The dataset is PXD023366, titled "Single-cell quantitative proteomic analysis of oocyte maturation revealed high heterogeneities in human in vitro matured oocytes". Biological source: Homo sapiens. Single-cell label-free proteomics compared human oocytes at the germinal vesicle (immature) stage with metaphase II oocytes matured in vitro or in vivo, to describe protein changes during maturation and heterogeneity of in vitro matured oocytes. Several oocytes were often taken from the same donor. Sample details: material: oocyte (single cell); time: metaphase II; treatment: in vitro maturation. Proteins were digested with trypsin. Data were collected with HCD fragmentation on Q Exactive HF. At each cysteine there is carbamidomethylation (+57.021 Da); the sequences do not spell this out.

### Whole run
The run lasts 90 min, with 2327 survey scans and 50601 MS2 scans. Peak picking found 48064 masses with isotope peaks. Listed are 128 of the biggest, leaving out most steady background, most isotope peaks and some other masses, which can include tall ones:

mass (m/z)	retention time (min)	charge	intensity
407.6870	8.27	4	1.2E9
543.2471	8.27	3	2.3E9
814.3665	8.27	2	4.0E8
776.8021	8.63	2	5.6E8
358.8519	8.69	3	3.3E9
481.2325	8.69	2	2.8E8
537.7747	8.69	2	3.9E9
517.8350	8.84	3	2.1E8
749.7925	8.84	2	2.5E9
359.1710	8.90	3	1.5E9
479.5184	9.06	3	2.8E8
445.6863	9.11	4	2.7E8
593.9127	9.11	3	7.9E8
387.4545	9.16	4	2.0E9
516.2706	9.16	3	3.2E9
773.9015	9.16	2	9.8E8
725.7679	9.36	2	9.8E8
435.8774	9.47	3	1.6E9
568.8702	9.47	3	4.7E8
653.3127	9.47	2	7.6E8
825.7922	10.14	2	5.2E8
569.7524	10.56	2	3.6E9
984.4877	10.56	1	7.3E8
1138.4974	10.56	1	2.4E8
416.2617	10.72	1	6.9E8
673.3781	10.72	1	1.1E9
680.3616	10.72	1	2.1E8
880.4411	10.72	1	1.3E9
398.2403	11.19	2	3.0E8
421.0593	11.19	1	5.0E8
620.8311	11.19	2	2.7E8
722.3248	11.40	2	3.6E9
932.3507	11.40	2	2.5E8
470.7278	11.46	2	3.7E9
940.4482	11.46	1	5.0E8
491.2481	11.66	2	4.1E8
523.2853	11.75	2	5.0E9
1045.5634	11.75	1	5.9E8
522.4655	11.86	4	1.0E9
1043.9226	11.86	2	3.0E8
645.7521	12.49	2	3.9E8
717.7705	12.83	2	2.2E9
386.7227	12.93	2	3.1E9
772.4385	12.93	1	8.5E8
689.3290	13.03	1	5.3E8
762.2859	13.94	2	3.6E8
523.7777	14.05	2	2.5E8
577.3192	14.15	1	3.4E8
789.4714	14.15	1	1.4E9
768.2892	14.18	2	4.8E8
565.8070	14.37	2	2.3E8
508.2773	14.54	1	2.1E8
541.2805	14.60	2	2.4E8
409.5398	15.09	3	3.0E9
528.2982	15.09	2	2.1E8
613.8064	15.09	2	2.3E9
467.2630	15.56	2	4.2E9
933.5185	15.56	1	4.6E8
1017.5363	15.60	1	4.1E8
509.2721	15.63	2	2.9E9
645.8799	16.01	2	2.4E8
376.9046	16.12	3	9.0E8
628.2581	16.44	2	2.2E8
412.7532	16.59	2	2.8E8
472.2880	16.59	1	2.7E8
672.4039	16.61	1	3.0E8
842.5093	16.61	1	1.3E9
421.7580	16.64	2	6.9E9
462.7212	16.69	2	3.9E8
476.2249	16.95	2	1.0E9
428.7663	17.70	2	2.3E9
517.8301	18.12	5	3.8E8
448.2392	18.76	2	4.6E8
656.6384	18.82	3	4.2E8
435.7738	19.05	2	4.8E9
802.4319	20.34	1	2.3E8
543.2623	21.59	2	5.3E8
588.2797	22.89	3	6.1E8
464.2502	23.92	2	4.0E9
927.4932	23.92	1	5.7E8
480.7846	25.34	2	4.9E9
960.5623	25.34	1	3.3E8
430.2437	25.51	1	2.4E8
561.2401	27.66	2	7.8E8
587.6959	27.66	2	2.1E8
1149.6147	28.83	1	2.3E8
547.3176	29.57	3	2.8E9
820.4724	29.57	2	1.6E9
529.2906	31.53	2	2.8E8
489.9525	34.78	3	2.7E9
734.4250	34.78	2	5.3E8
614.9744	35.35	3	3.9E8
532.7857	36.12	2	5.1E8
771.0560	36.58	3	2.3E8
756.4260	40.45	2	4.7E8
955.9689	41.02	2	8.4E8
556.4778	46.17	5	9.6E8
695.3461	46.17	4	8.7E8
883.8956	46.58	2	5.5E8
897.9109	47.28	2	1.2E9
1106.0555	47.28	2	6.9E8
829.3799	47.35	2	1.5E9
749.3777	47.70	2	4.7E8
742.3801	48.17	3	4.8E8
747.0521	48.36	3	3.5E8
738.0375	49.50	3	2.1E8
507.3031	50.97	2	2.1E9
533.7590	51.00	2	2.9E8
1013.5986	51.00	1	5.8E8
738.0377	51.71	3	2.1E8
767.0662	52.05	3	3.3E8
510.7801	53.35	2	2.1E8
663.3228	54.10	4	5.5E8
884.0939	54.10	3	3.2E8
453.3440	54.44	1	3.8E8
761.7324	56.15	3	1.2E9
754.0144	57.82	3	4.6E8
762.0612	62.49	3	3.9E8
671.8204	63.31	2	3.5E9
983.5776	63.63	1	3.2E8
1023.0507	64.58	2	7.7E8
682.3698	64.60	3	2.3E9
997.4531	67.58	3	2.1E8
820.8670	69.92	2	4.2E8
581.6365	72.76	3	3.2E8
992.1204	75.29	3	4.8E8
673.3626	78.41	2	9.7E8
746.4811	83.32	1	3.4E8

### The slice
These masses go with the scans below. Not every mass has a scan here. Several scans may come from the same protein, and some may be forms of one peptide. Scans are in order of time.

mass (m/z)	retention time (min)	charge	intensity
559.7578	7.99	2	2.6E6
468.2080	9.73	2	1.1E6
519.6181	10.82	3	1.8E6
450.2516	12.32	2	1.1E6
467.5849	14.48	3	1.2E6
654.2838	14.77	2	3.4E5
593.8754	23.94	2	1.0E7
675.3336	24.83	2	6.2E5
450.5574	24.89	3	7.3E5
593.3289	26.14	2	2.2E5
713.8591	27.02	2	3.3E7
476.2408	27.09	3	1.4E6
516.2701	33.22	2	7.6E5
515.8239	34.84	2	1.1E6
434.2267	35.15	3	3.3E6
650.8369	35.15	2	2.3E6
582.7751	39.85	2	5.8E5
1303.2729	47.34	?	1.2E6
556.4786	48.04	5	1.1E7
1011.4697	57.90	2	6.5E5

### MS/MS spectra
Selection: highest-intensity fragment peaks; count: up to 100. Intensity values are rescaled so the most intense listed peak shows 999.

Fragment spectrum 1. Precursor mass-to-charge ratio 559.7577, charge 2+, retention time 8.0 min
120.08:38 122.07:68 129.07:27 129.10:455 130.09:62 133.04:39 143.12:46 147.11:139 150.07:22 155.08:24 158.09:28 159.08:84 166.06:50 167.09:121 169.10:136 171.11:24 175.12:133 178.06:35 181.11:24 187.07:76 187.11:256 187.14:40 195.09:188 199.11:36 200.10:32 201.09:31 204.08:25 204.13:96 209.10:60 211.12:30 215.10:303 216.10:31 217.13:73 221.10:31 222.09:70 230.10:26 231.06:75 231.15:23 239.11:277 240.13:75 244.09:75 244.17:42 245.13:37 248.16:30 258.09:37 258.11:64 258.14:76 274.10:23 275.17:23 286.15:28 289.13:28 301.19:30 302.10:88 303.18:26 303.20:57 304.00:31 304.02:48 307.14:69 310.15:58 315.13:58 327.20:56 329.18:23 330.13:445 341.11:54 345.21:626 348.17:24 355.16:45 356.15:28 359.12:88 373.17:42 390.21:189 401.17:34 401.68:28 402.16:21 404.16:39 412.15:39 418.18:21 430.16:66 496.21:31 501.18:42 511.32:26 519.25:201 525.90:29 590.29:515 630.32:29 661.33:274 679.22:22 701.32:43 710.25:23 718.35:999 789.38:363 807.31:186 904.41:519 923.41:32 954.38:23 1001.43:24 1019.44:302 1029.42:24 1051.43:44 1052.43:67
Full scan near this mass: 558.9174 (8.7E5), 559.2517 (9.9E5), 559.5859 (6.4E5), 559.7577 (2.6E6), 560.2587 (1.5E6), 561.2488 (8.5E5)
Marked peaks: int(AG) 129.07, y(1)-NH3+ 158.09, int(DA-CO) 159.08, y(1)+ 175.12, int(DA) 187.07, a(2)+ 187.11, int(AGA) 200.10, int(AE) 201.09, b(2)+ 215.10, int(SQ) 216.10, int(DD) 231.06, int(DAG) 244.09, y(2)-NH3+ 286.15, int(DDA) 302.10, y(2)+ 303.18, int(DAGA) 315.13, b(3)+ 330.13, int(DDAG) 359.12, a(4)+ 373.17, y(3)+ 390.21, b(4)+ 401.17, y(4)+ 519.25, y(5)+ 590.29, y(6)+ 661.33, y(7)-NH3+ 701.32, y(7)+ 718.35, y(8)+ 789.38, y(9)+ 904.41, y(10)-H2O+ 1001.43, y(10)+ 1019.44
Ranking: {"VDDAGAAESQR": "99%"}
Likely interfering peptide: THAGEKPFPCNECK/3 at m/z 558.92, with y(1)+ 147.11, b(2)+ 239.11, y(2)+ 307.14, b(3)+ 310.15, b(5)+ 496.21, y(5)+ 710.25, y(6)+ 807.31, y(7)+ 954.38, y(8)+ 1051.43

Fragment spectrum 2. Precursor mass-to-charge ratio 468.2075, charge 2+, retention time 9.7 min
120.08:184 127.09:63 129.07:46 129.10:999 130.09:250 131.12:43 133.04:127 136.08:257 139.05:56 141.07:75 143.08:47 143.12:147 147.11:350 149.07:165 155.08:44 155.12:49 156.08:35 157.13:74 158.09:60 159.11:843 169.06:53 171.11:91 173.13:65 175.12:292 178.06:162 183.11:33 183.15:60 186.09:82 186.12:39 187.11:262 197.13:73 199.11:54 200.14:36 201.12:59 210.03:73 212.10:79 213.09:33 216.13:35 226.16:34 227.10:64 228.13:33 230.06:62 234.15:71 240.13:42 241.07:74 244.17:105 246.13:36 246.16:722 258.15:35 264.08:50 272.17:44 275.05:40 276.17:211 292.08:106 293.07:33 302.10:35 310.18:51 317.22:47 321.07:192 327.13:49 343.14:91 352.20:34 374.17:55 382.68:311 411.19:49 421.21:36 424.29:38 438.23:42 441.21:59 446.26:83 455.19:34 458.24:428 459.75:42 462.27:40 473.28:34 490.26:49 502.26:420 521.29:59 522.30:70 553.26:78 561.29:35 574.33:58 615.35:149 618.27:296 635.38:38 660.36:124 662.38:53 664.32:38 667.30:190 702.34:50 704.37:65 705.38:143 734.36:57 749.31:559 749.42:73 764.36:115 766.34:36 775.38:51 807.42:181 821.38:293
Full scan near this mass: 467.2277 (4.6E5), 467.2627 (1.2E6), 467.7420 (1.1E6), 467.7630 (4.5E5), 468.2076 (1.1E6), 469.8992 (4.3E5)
Marked peaks: a(1)+ 133.04, y(1)-NH3+ 158.09, y(1)+ 175.12, y(2)+ 276.17, a(2)+ 293.07, b(2)+ 321.07, y(4)+ 502.26, y(5)+ 615.35, y(6)+ 775.38
Ranking: {"CCIPETR": "90%"}

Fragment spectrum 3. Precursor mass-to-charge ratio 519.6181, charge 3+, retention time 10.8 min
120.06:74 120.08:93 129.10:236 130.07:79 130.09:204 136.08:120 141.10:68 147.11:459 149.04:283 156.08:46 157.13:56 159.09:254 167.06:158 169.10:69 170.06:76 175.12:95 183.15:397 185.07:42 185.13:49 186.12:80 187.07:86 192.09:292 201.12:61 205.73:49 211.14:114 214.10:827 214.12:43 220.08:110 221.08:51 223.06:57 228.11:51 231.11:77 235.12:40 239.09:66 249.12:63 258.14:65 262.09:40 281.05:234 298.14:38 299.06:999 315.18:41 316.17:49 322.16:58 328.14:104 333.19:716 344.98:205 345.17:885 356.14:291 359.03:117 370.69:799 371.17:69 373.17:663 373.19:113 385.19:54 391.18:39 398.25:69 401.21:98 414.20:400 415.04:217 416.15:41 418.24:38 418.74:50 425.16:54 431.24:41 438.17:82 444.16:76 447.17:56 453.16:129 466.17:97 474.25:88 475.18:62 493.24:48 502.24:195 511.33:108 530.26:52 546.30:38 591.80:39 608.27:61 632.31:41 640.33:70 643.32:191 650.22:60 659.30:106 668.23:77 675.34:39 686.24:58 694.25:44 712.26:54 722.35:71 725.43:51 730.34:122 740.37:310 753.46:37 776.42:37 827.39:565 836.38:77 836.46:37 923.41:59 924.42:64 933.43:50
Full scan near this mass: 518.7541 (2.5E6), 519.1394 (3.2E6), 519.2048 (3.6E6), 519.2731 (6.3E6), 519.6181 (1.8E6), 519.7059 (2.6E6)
Marked peaks: y(1)+ 175.12, b(3)+ 398.25, b(4)+ 511.33, y(4)+ 546.30, y(5)+ 675.34, b(6)+ 753.46, y(7)+ 933.43
Ranking: {"RLQLLEEENKER": "90%"}

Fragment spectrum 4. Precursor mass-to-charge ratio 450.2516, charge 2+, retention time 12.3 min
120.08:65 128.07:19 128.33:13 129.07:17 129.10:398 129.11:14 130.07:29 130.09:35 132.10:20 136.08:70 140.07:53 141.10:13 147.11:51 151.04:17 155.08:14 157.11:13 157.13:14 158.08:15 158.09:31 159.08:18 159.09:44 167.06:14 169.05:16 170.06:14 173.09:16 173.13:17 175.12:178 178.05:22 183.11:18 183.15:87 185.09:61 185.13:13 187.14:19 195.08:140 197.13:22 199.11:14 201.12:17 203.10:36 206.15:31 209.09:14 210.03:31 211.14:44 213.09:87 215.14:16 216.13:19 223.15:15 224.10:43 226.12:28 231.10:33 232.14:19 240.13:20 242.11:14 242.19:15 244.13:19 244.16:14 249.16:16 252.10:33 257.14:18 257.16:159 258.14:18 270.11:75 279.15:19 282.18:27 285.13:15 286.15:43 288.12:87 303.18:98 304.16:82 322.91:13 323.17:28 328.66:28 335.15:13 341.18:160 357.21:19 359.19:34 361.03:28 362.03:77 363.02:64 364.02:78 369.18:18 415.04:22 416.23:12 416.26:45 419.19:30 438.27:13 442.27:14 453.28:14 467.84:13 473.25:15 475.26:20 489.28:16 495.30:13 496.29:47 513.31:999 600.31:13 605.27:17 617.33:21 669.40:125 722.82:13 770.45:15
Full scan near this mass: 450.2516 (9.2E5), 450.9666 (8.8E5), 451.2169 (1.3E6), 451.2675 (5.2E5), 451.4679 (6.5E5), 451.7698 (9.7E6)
Marked peaks: int(AG) 129.07, y(1)-H2O+ 157.11, int(IA-CO) 157.13, y(1)-NH3+ 158.09, int(TG) 159.08, y(1)+ 175.12, int(PI-CO) 183.15, int(IA) 185.13, int(VP) 197.13, a(2)+ 203.10, int(PI) 211.14, b(2)-H2O+ 213.09, b(2)+ 231.10, y(2)+ 232.14, int(TGV-H2O) 240.13, y(5)++ 257.16, int(TGV) 258.14, b(3)-H2O+ 270.11, int(PIA) 282.18, y(3)-NH3+ 286.15, b(3)+ 288.12, y(3)+ 303.18, b(4)-H2O+ 369.18, y(4)+ 416.26, y(5)-NH3+ 496.29, y(5)+ 513.31, y(7)+ 669.40, y(8)+ 770.45
Ranking: {"ETGVPIAGR": "99%"}

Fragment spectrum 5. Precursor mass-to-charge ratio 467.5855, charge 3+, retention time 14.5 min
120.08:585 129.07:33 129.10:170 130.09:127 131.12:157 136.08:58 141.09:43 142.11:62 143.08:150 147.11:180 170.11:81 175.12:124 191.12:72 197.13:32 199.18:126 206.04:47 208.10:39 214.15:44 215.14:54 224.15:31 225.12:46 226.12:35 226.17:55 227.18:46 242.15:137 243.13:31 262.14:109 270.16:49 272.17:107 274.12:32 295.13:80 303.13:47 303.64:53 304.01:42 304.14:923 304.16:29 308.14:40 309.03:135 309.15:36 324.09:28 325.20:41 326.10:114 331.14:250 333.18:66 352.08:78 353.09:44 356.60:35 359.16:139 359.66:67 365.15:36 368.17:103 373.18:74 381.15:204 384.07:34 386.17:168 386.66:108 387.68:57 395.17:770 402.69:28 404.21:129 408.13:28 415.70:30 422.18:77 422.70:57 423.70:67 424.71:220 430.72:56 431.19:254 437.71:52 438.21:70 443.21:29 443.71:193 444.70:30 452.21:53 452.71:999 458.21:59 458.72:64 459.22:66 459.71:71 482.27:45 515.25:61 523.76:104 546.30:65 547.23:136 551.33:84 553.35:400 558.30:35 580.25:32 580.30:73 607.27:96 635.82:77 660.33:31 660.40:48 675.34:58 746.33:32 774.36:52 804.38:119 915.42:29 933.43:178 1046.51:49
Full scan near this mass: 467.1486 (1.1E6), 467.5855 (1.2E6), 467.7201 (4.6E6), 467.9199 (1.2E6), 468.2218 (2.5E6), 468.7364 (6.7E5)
Against scan 3, this peptide measures about 156.10 Da lighter. Recurring here: that scan's y(1)+, y(4)+, y(5)+ and y(7)+. Moved by the same mass: that scan's b(3)+ to 242.15 (b(2)+ here).
Marked peaks: y(1)+ 175.12, a(2)+ 214.15, b(2)-NH3+ 225.12, b(2)+ 242.15, y(2)+ 304.16, y(6)++ 402.69, y(7)-H2O++ 458.21, y(7)-H2O++ isotope 458.72, y(7)-H2O++ 2nd isotope 459.22, y(8)-NH3++ 515.25, y(8)++ 523.76, y(4)+ 546.30, y(9)++ 580.30, y(10)-NH3++ 635.82, y(5)+ 675.34, y(6)+ 804.38, y(7)-H2O+ 915.42, y(7)+ 933.43, y(8)+ 1046.51
Ranking: {"LQLLEEENKER": "90%"}

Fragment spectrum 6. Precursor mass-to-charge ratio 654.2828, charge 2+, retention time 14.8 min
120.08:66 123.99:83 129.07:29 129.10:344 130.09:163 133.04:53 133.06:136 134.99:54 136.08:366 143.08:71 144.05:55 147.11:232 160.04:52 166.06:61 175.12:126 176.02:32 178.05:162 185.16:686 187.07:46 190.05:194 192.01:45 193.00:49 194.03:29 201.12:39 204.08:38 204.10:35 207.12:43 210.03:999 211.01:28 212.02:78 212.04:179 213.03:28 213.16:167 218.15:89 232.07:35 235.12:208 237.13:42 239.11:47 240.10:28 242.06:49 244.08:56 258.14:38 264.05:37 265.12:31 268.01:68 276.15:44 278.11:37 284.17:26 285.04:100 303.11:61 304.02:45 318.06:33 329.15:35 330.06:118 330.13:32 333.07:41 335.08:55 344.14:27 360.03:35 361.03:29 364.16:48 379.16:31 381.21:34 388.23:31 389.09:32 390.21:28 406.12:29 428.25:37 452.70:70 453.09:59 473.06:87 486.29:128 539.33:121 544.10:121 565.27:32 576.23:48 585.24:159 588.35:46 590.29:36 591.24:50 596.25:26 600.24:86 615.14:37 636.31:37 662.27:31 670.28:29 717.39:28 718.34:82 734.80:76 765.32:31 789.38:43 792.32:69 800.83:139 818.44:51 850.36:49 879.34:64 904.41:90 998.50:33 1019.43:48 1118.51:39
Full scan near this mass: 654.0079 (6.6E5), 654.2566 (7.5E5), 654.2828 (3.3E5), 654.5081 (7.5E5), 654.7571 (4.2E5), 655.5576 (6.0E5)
Against scan 1, this peptide measures about 189.05 Da heavier. Recurring here: scan 1's y(1)+, y(3)+, y(5)+, y(7)+, y(8)+, y(9)+ and y(10)+.
Marked peaks: y(1)+ 175.12, b(1)+ 190.05, y(3)+ 390.21, y(9)++ 452.70, y(5)+ 590.29, y(7)+ 718.34, y(8)+ 789.38, y(9)+ 904.41, y(10)+ 1019.43, y(11)+ 1118.51
Ranking: {"[Acetyl]-M[Oxidation]VDDAGAAESQR": "90%"}

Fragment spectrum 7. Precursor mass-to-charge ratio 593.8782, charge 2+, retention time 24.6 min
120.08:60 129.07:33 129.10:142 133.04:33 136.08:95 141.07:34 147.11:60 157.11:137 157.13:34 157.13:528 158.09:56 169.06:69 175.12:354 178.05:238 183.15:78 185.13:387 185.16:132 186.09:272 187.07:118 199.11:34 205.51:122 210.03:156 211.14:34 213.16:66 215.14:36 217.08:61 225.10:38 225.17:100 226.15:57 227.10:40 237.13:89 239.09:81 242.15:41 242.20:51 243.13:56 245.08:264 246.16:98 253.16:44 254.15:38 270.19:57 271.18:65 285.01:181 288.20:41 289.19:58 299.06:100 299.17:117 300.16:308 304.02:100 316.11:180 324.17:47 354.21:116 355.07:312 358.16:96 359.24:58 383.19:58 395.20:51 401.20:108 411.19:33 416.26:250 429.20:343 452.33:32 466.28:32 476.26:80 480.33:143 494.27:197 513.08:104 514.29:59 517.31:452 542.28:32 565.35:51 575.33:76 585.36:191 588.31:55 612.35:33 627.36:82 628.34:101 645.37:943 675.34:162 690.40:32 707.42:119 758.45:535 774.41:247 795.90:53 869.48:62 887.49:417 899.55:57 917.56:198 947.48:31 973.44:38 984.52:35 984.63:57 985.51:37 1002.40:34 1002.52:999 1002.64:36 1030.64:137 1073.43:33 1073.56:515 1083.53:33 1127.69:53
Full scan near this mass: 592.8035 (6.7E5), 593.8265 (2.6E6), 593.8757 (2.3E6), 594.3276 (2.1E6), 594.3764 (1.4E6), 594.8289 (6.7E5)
Marked peaks: y(1)-H2O+ 157.11, y(1)-NH3+ 158.09, y(1)+ 175.12, a(2)+ 242.20, b(2)-NH3+ 253.16, b(2)+ 270.19, y(2)-NH3+ 271.18, y(2)+ 288.20, b(5)++ 289.19, y(6)++ 354.21, y(3)+ 416.26, a(4)+ 452.33, b(4)+ 480.33, precursor-NH3++ 585.36, y(6)-NH3+ 690.40, y(6)+ 707.42, b(8)+ 899.55, y(8)+ 917.56, y(9)+ 1030.64
Ranking: {"RLPLPPPQIR": "90%"}

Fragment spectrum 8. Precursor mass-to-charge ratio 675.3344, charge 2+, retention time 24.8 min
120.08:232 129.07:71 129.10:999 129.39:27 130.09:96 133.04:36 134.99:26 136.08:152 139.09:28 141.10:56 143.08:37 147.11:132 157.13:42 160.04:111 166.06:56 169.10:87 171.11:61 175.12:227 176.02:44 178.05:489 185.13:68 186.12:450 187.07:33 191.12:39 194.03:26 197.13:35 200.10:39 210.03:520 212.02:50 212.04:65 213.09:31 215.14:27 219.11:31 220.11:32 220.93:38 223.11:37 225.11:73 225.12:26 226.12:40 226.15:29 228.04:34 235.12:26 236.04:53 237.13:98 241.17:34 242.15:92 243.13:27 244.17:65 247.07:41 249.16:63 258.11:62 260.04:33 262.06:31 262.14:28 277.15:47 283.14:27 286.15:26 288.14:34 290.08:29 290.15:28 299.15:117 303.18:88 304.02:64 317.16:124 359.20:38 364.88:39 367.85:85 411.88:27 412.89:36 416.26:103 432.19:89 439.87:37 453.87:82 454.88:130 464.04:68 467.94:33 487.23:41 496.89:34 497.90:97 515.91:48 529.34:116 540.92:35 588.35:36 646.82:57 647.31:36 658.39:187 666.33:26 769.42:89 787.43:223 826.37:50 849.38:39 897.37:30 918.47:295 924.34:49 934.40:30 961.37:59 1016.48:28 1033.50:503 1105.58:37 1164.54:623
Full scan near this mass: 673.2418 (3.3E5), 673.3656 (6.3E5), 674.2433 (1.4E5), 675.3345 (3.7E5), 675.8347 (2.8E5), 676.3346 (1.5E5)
Marked peaks: b(2)-NH3+ 169.10, y(1)+ 175.12, b(2)+ 186.12, y(2)-NH3+ 286.15, b(3)-H2O+ 299.15, y(2)+ 303.18, b(3)+ 317.16, y(3)+ 416.26, b(4)+ 432.19, y(4)+ 529.34, y(10)++ 646.82, y(5)+ 658.39, precursor-H2O++ 666.33, y(6)-H2O+ 769.42, y(6)+ 787.43, y(7)+ 918.47, b(8)+ 934.40, y(8)-NH3+ 1016.48, y(8)+ 1033.50, y(9)+ 1164.54
Ranking: {"GKMDMEEIIQR": "99%"}

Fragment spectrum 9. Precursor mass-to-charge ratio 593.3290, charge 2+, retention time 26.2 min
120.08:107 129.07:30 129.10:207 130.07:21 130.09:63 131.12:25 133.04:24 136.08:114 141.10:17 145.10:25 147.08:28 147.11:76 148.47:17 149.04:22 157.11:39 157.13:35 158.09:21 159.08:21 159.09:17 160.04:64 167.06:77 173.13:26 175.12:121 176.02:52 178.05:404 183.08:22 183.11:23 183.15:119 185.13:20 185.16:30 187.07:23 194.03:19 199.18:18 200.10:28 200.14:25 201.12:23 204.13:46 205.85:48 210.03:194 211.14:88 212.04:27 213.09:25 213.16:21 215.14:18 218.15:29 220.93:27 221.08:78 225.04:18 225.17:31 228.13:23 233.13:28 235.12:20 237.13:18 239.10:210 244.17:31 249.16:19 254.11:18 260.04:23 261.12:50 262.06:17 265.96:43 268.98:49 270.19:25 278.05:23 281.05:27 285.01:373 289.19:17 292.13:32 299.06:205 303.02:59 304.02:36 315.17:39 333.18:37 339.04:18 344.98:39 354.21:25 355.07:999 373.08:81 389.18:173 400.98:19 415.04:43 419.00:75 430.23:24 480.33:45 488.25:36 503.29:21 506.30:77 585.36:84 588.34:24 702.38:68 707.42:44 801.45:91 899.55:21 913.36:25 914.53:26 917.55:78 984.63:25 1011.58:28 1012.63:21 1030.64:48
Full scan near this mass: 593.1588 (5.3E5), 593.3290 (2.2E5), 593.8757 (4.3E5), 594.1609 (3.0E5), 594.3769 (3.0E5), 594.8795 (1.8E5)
Marked peaks: y(1)-H2O+ 129.10, y(1)-NH3+ 130.09, a(2)+ 147.08, y(1)+ 147.11, y(2)+ 204.13, b(3)-H2O+ 254.11, y(3)-H2O+ 315.17, y(3)+ 333.18, y(10)++ 506.30, y(6)+ 588.34, y(7)+ 702.38, y(8)+ 801.45, y(9)+ 914.53, y(10)+ 1011.58
Ranking: {"SSPLVNAALEGK": "90%"}

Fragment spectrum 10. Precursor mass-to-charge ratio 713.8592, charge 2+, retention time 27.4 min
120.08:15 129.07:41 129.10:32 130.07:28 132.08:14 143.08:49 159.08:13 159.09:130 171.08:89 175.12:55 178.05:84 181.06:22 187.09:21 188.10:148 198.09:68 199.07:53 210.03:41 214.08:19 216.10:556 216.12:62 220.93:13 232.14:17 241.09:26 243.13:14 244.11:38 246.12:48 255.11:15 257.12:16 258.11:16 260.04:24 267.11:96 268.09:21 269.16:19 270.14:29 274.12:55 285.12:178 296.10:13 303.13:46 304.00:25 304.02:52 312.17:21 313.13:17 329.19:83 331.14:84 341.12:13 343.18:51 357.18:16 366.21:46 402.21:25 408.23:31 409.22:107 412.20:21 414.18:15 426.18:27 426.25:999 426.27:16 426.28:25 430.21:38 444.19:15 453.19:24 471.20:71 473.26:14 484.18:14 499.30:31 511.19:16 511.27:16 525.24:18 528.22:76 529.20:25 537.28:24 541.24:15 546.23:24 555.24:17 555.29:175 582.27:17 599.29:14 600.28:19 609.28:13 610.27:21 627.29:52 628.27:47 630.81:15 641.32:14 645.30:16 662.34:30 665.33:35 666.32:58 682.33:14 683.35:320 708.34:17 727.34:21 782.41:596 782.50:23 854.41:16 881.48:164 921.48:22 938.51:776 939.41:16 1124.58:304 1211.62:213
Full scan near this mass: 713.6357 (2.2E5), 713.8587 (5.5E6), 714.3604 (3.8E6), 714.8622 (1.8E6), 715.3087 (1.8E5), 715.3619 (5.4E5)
Marked peaks: Imm-W 159.09, y(1)+ 175.12, a(2)+ 188.10, b(2)-H2O+ 198.09, b(2)-NH3+ 199.07, b(2)+ 216.10, y(2)+ 232.14, int(WG) 244.11, int(SW-CO) 246.12, int(QE) 258.11, int(SW) 274.12, b(3)-H2O+ 285.12, b(3)+ 303.13, y(3)-NH3+ 312.17, int(SWG-H2O) 313.13, y(3)+ 329.19, int(SWG) 331.14, int(WGV) 343.18, int(VQE) 357.18, y(4)-H2O+ 408.23, y(4)-NH3+ 409.22, y(4)+ 426.25, int(SWGV) 430.21, b(4)-H2O+ 471.20, b(5)-H2O+ 528.22, b(5)-NH3+ 529.20, y(5)-H2O+ 537.28, b(5)+ 546.23, y(5)+ 555.29, b(6)-H2O+ 627.29, b(6)-NH3+ 628.27, b(6)+ 645.30, y(6)-H2O+ 665.33, y(6)-NH3+ 666.32, y(6)+ 683.35, b(7)-NH3+ 727.34, y(7)+ 782.41, b(8)-H2O+ 854.41, y(8)+ 881.48, y(9)-NH3+ 921.48, y(9)+ 938.51, y(10)+ 1124.58, y(11)+ 1211.62
Ranking: {"NTSWGVVQEPPGR": "99%"}

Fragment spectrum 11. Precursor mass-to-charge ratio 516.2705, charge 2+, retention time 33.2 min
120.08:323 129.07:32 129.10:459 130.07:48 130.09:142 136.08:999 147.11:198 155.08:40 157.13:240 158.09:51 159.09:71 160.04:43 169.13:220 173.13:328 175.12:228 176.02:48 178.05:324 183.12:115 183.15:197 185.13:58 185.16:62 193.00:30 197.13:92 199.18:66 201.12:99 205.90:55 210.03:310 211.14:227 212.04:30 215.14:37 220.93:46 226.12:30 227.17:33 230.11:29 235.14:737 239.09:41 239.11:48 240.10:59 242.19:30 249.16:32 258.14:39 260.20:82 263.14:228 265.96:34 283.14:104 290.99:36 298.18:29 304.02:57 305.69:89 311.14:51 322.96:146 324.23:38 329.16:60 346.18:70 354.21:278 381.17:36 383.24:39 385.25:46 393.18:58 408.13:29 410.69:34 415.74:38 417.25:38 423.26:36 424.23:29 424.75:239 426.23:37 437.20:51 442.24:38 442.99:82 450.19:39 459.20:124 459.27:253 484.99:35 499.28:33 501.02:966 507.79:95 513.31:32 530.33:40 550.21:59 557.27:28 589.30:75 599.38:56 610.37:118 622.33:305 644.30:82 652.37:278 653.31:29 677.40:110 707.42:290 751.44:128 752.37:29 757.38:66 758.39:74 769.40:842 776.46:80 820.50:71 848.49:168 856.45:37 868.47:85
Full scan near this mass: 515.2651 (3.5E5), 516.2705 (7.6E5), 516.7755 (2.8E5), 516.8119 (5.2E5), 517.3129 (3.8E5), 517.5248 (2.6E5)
Marked peaks: Imm-F 120.08, Imm-Y 136.08, y(1)-NH3+ 158.09, y(1)+ 175.12, a(2)+ 235.14, b(2)+ 263.14, y(3)-NH3+ 329.16, y(3)+ 346.18, int(FYL) 424.23, y(4)-NH3+ 442.24, y(4)+ 459.27, y(5)+ 622.33, y(6)-NH3+ 752.37, y(6)+ 769.40, y(7)+ 868.47
Ranking: {"YVFYLNGR": "99%"}

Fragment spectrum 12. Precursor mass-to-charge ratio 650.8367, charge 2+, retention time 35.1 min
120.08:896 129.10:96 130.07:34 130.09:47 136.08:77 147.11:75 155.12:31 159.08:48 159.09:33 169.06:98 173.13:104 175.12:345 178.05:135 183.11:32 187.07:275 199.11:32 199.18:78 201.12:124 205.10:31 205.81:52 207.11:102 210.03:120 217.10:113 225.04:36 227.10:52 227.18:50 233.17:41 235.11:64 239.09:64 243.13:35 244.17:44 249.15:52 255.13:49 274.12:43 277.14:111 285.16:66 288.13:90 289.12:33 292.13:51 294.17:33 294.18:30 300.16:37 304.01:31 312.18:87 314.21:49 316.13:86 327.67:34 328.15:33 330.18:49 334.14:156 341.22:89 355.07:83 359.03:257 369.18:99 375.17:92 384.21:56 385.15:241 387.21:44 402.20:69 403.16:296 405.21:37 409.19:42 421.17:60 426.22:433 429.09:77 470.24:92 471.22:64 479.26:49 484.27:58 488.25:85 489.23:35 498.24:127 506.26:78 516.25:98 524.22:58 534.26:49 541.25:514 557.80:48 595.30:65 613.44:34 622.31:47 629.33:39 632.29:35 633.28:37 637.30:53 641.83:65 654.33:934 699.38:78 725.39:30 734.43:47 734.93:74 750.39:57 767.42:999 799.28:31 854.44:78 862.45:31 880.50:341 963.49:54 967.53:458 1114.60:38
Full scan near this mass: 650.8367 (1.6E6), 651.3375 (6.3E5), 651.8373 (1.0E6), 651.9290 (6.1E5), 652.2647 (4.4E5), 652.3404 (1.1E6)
Marked peaks: Imm-F 120.08, a(2)+ 159.08, b(2)-H2O+ 169.06, int(SL-CO) 173.13, y(1)+ 175.12, int(SL-H2O) 183.11, b(2)+ 187.07, int(LL-CO) 199.18, int(SL) 201.12, int(GF) 205.10, int(FS-CO) 207.11, int(FS-H2O) 217.10, int(LL) 227.18, int(FS) 235.11, int(GFS-H2O) 274.12, int(GFS) 292.13, y(2)-H2O+ 294.17, y(2)+ 312.18, int(SLL) 314.21, b(3)-H2O+ 316.13, y(5)++ 327.67, b(3)+ 334.14, y(6)++ 384.21, b(4)-H2O+ 403.16, int(GFSL) 405.21, y(3)-NH3+ 409.19, b(4)+ 421.17, y(3)+ 426.22, y(8)++ 484.27, a(5)+ 506.26, b(5)-H2O+ 516.25, y(4)-NH3+ 524.22, b(5)+ 534.26, y(4)+ 541.25, y(9)++ 557.80, b(6)-H2O+ 629.33, y(5)-NH3+ 637.30, precursor-H2O++ 641.83, y(5)+ 654.33, y(6)-NH3+ 750.39, y(6)+ 767.42, y(7)+ 880.50, y(8)+ 967.53, y(9)+ 1114.60
Ranking: {"EGFSLLIDNHR": "99%"}

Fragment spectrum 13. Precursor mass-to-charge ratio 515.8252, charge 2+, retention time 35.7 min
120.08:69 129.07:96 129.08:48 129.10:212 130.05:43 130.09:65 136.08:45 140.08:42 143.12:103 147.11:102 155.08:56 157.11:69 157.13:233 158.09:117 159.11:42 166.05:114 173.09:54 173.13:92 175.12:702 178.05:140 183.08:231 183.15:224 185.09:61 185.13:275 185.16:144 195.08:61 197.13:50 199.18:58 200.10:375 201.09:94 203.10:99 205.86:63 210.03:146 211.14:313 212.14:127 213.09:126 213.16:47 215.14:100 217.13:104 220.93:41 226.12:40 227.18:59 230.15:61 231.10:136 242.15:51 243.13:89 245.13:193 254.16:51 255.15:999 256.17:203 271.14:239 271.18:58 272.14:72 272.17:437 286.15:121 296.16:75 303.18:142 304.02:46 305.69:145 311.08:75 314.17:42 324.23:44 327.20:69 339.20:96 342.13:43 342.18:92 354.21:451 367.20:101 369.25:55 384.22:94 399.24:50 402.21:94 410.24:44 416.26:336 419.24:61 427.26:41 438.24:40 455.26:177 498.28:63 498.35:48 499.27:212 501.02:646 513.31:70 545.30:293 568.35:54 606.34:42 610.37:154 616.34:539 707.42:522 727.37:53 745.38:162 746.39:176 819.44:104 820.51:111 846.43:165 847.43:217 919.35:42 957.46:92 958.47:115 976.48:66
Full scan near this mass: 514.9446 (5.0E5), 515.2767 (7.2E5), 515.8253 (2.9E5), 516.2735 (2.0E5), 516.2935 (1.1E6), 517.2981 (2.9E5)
Relative to scan 7, this peptide measures about 156.11 Da lighter. The peaks in common include scan 7's y(1)+, y(3)+, y(6)+ and y(6)++. Moved by the same mass: scan 7's b(4)+ to 324.23 (b(3)+ here).
Marked peaks: y(1)-H2O+ 157.11, y(1)-NH3+ 158.09, y(1)+ 175.12, a(2)+ 183.15, b(2)+ 211.14, y(2)-NH3+ 271.18, y(5)++ 305.69, b(3)+ 324.23, int(PQI) 339.20, y(6)++ 354.21, y(3)-NH3+ 399.24, y(3)+ 416.26, y(4)+ 513.31, y(5)+ 610.37, y(6)+ 707.42, y(7)+ 820.51
Ranking: {"LPLPPPQIR": "99%"}

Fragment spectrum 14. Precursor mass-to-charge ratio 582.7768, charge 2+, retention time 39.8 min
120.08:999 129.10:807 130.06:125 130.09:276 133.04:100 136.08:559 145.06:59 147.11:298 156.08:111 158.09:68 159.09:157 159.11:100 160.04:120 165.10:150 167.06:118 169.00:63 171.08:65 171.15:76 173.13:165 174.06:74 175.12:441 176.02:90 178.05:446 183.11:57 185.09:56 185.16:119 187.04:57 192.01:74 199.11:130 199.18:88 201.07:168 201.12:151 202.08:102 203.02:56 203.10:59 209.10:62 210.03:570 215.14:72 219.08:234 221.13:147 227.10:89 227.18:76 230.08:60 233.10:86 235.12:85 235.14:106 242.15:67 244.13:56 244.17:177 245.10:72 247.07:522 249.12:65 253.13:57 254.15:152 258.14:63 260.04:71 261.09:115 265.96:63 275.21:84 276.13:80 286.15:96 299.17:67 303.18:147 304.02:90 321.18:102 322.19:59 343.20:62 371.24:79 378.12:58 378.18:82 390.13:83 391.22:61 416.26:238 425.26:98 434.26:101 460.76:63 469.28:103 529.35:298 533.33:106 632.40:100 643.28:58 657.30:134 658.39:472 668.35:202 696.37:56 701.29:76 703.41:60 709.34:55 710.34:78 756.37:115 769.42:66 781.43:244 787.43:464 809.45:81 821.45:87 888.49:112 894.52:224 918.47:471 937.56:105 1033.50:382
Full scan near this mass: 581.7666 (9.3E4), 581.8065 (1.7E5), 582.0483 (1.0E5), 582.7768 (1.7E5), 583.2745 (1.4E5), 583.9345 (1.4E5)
Compared with scan 8, the neutral mass is about 185.12 Da lighter. The peaks in common include that scan's y(1)+, y(2)+, y(3)+, y(4)+, y(5)+, y(6)+, y(7)+ and y(8)+. Shifted by that mass: that scan's b(4)+ to 247.07 (b(2)+ here).
Marked peaks: y(1)-NH3+ 158.09, y(1)+ 175.12, a(2)+ 219.08, b(2)+ 247.07, y(2)-NH3+ 286.15, y(2)+ 303.18, b(3)+ 378.12, int(MEE) 390.13, y(3)+ 416.26, y(4)+ 529.35, y(5)+ 658.39, y(6)-H2O+ 769.42, y(6)+ 787.43, y(7)+ 918.47, y(8)+ 1033.50
Ranking: {"MDMEEIIQR": "99%"}

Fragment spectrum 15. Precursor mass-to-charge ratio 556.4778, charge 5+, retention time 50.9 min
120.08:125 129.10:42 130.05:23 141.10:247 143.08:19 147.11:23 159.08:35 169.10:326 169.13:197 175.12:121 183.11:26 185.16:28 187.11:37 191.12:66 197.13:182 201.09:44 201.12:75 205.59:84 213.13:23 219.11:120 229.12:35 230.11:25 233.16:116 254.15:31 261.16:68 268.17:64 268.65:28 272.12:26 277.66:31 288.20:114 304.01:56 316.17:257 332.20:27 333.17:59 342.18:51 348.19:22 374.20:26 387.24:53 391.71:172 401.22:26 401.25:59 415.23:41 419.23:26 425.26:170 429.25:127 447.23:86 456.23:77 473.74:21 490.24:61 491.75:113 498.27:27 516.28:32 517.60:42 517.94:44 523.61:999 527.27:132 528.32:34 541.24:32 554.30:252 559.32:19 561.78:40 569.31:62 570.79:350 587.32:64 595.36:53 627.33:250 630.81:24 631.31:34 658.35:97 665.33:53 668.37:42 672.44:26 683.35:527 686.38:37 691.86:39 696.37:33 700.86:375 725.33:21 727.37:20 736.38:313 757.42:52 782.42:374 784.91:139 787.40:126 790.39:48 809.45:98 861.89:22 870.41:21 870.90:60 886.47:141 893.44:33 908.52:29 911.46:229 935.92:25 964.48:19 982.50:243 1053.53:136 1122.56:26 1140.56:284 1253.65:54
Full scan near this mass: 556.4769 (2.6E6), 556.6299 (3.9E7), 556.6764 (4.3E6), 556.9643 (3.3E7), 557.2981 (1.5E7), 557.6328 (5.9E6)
Marked peaks: none made
Ranking: no peptide assigned

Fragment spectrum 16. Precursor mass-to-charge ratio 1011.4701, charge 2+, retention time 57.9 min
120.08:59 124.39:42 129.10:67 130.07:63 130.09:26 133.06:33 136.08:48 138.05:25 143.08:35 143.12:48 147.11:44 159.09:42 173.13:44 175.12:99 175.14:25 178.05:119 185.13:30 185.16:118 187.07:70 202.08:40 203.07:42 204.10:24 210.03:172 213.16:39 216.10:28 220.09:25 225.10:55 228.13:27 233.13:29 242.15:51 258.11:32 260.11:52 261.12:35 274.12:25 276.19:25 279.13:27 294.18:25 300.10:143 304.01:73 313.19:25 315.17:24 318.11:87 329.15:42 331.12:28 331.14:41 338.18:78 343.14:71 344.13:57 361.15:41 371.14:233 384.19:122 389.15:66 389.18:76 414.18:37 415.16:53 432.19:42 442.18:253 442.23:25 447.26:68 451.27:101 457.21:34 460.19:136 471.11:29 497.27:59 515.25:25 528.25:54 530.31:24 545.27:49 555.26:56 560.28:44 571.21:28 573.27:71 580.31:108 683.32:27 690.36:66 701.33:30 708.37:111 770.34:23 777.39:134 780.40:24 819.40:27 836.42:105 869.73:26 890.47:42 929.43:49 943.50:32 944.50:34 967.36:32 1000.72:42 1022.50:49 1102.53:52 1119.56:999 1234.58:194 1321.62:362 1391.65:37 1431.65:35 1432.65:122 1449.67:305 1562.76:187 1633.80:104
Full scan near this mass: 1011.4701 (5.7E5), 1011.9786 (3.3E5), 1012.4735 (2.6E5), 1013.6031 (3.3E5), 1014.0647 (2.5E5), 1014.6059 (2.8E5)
Marked peaks: Imm-Y 136.08, int(AA) 143.08, Imm-W 159.09, y(1)+ 175.12, int(AL) 185.13, b(2)+ 187.07, int(SD) 203.07, int(QS) 216.10, int(LQ) 242.15, int(QE) 258.11, int(GMA) 260.11, int(MAA) 274.12, b(3)-H2O+ 300.10, int(ALQ) 313.19, b(3)+ 318.11, int(QSD) 331.12, int(GMAA) 331.14, y(2)+ 338.18, a(4)+ 361.15, b(4)-H2O+ 371.14, b(4)+ 389.15, a(5)+ 432.19, b(5)-H2O+ 442.18, y(3)+ 451.27, b(5)+ 460.19, a(6)+ 545.27, b(6)-H2O+ 555.26, y(8)++ 560.28, b(6)+ 573.27, y(4)+ 580.31, b(7)-H2O+ 683.32, y(5)-H2O+ 690.36, b(7)+ 701.33, y(5)+ 708.37, b(8)-H2O+ 770.34, y(6)-NH3+ 819.40, y(6)+ 836.42, y(7)+ 1022.50, y(8)-NH3+ 1102.53, y(8)+ 1119.56, y(9)+ 1234.58, y(10)+ 1321.62, y(11)-H2O+ 1431.65, y(11)-NH3+ 1432.65, y(11)+ 1449.67, y(12)+ 1562.76, y(13)+ 1633.80
Ranking: {"EGMAALQSDPWQQELYR": "99%"}

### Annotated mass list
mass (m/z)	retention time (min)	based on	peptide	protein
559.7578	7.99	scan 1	VDDAGAAESQR	OOEP
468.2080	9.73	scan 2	CCIPETR	NLN
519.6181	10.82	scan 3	RLQLLEEENKER	MFF
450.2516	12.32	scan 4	ETGVPIAGR	MTHFD1
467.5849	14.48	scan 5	LQLLEEENKER	MFF
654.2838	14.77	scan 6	[Acetyl]-M[Oxidation]VDDAGAAESQR	OOEP
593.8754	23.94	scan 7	RLPLPPPQIR	OOEP
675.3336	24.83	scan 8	GKMDMEEIIQR	PAIP1
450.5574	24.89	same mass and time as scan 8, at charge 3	GKMDMEEIIQR	PAIP1
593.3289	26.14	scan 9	SSPLVNAALEGK	VWA8
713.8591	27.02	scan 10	NTSWGVVQEPPGR	TLE6
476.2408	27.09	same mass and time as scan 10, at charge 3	NTSWGVVQEPPGR	TLE6
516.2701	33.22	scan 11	YVFYLNGR	NLRP14
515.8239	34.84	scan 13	LPLPPPQIR	OOEP
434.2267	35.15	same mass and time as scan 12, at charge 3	EGFSLLIDNHR	ZP2
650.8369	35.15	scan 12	EGFSLLIDNHR	ZP2
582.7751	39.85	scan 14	MDMEEIIQR	PAIP1
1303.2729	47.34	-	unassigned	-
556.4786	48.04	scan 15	unassigned	-
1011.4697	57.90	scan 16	EGMAALQSDPWQQELYR	ACADVL

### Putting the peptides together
- Scans 1, 6, 7 and 13: 4 peptides of Oocyte-expressed protein homolog (OOEP, A6NGQ2). These scans cover residues 1-12 and 26-35 of its 149 residues.
- Scans 3 and 5: 2 peptides of Mitochondrial fission factor (MFF, Q9GZY8). These scans cover residues 306-317 of its 342 residues.
- Scans 8 and 14: 2 peptides of Polyadenylate-binding protein-interacting protein 1 (PAIP1, Q9H074). These scans cover residues 338-348 of its 479 residues.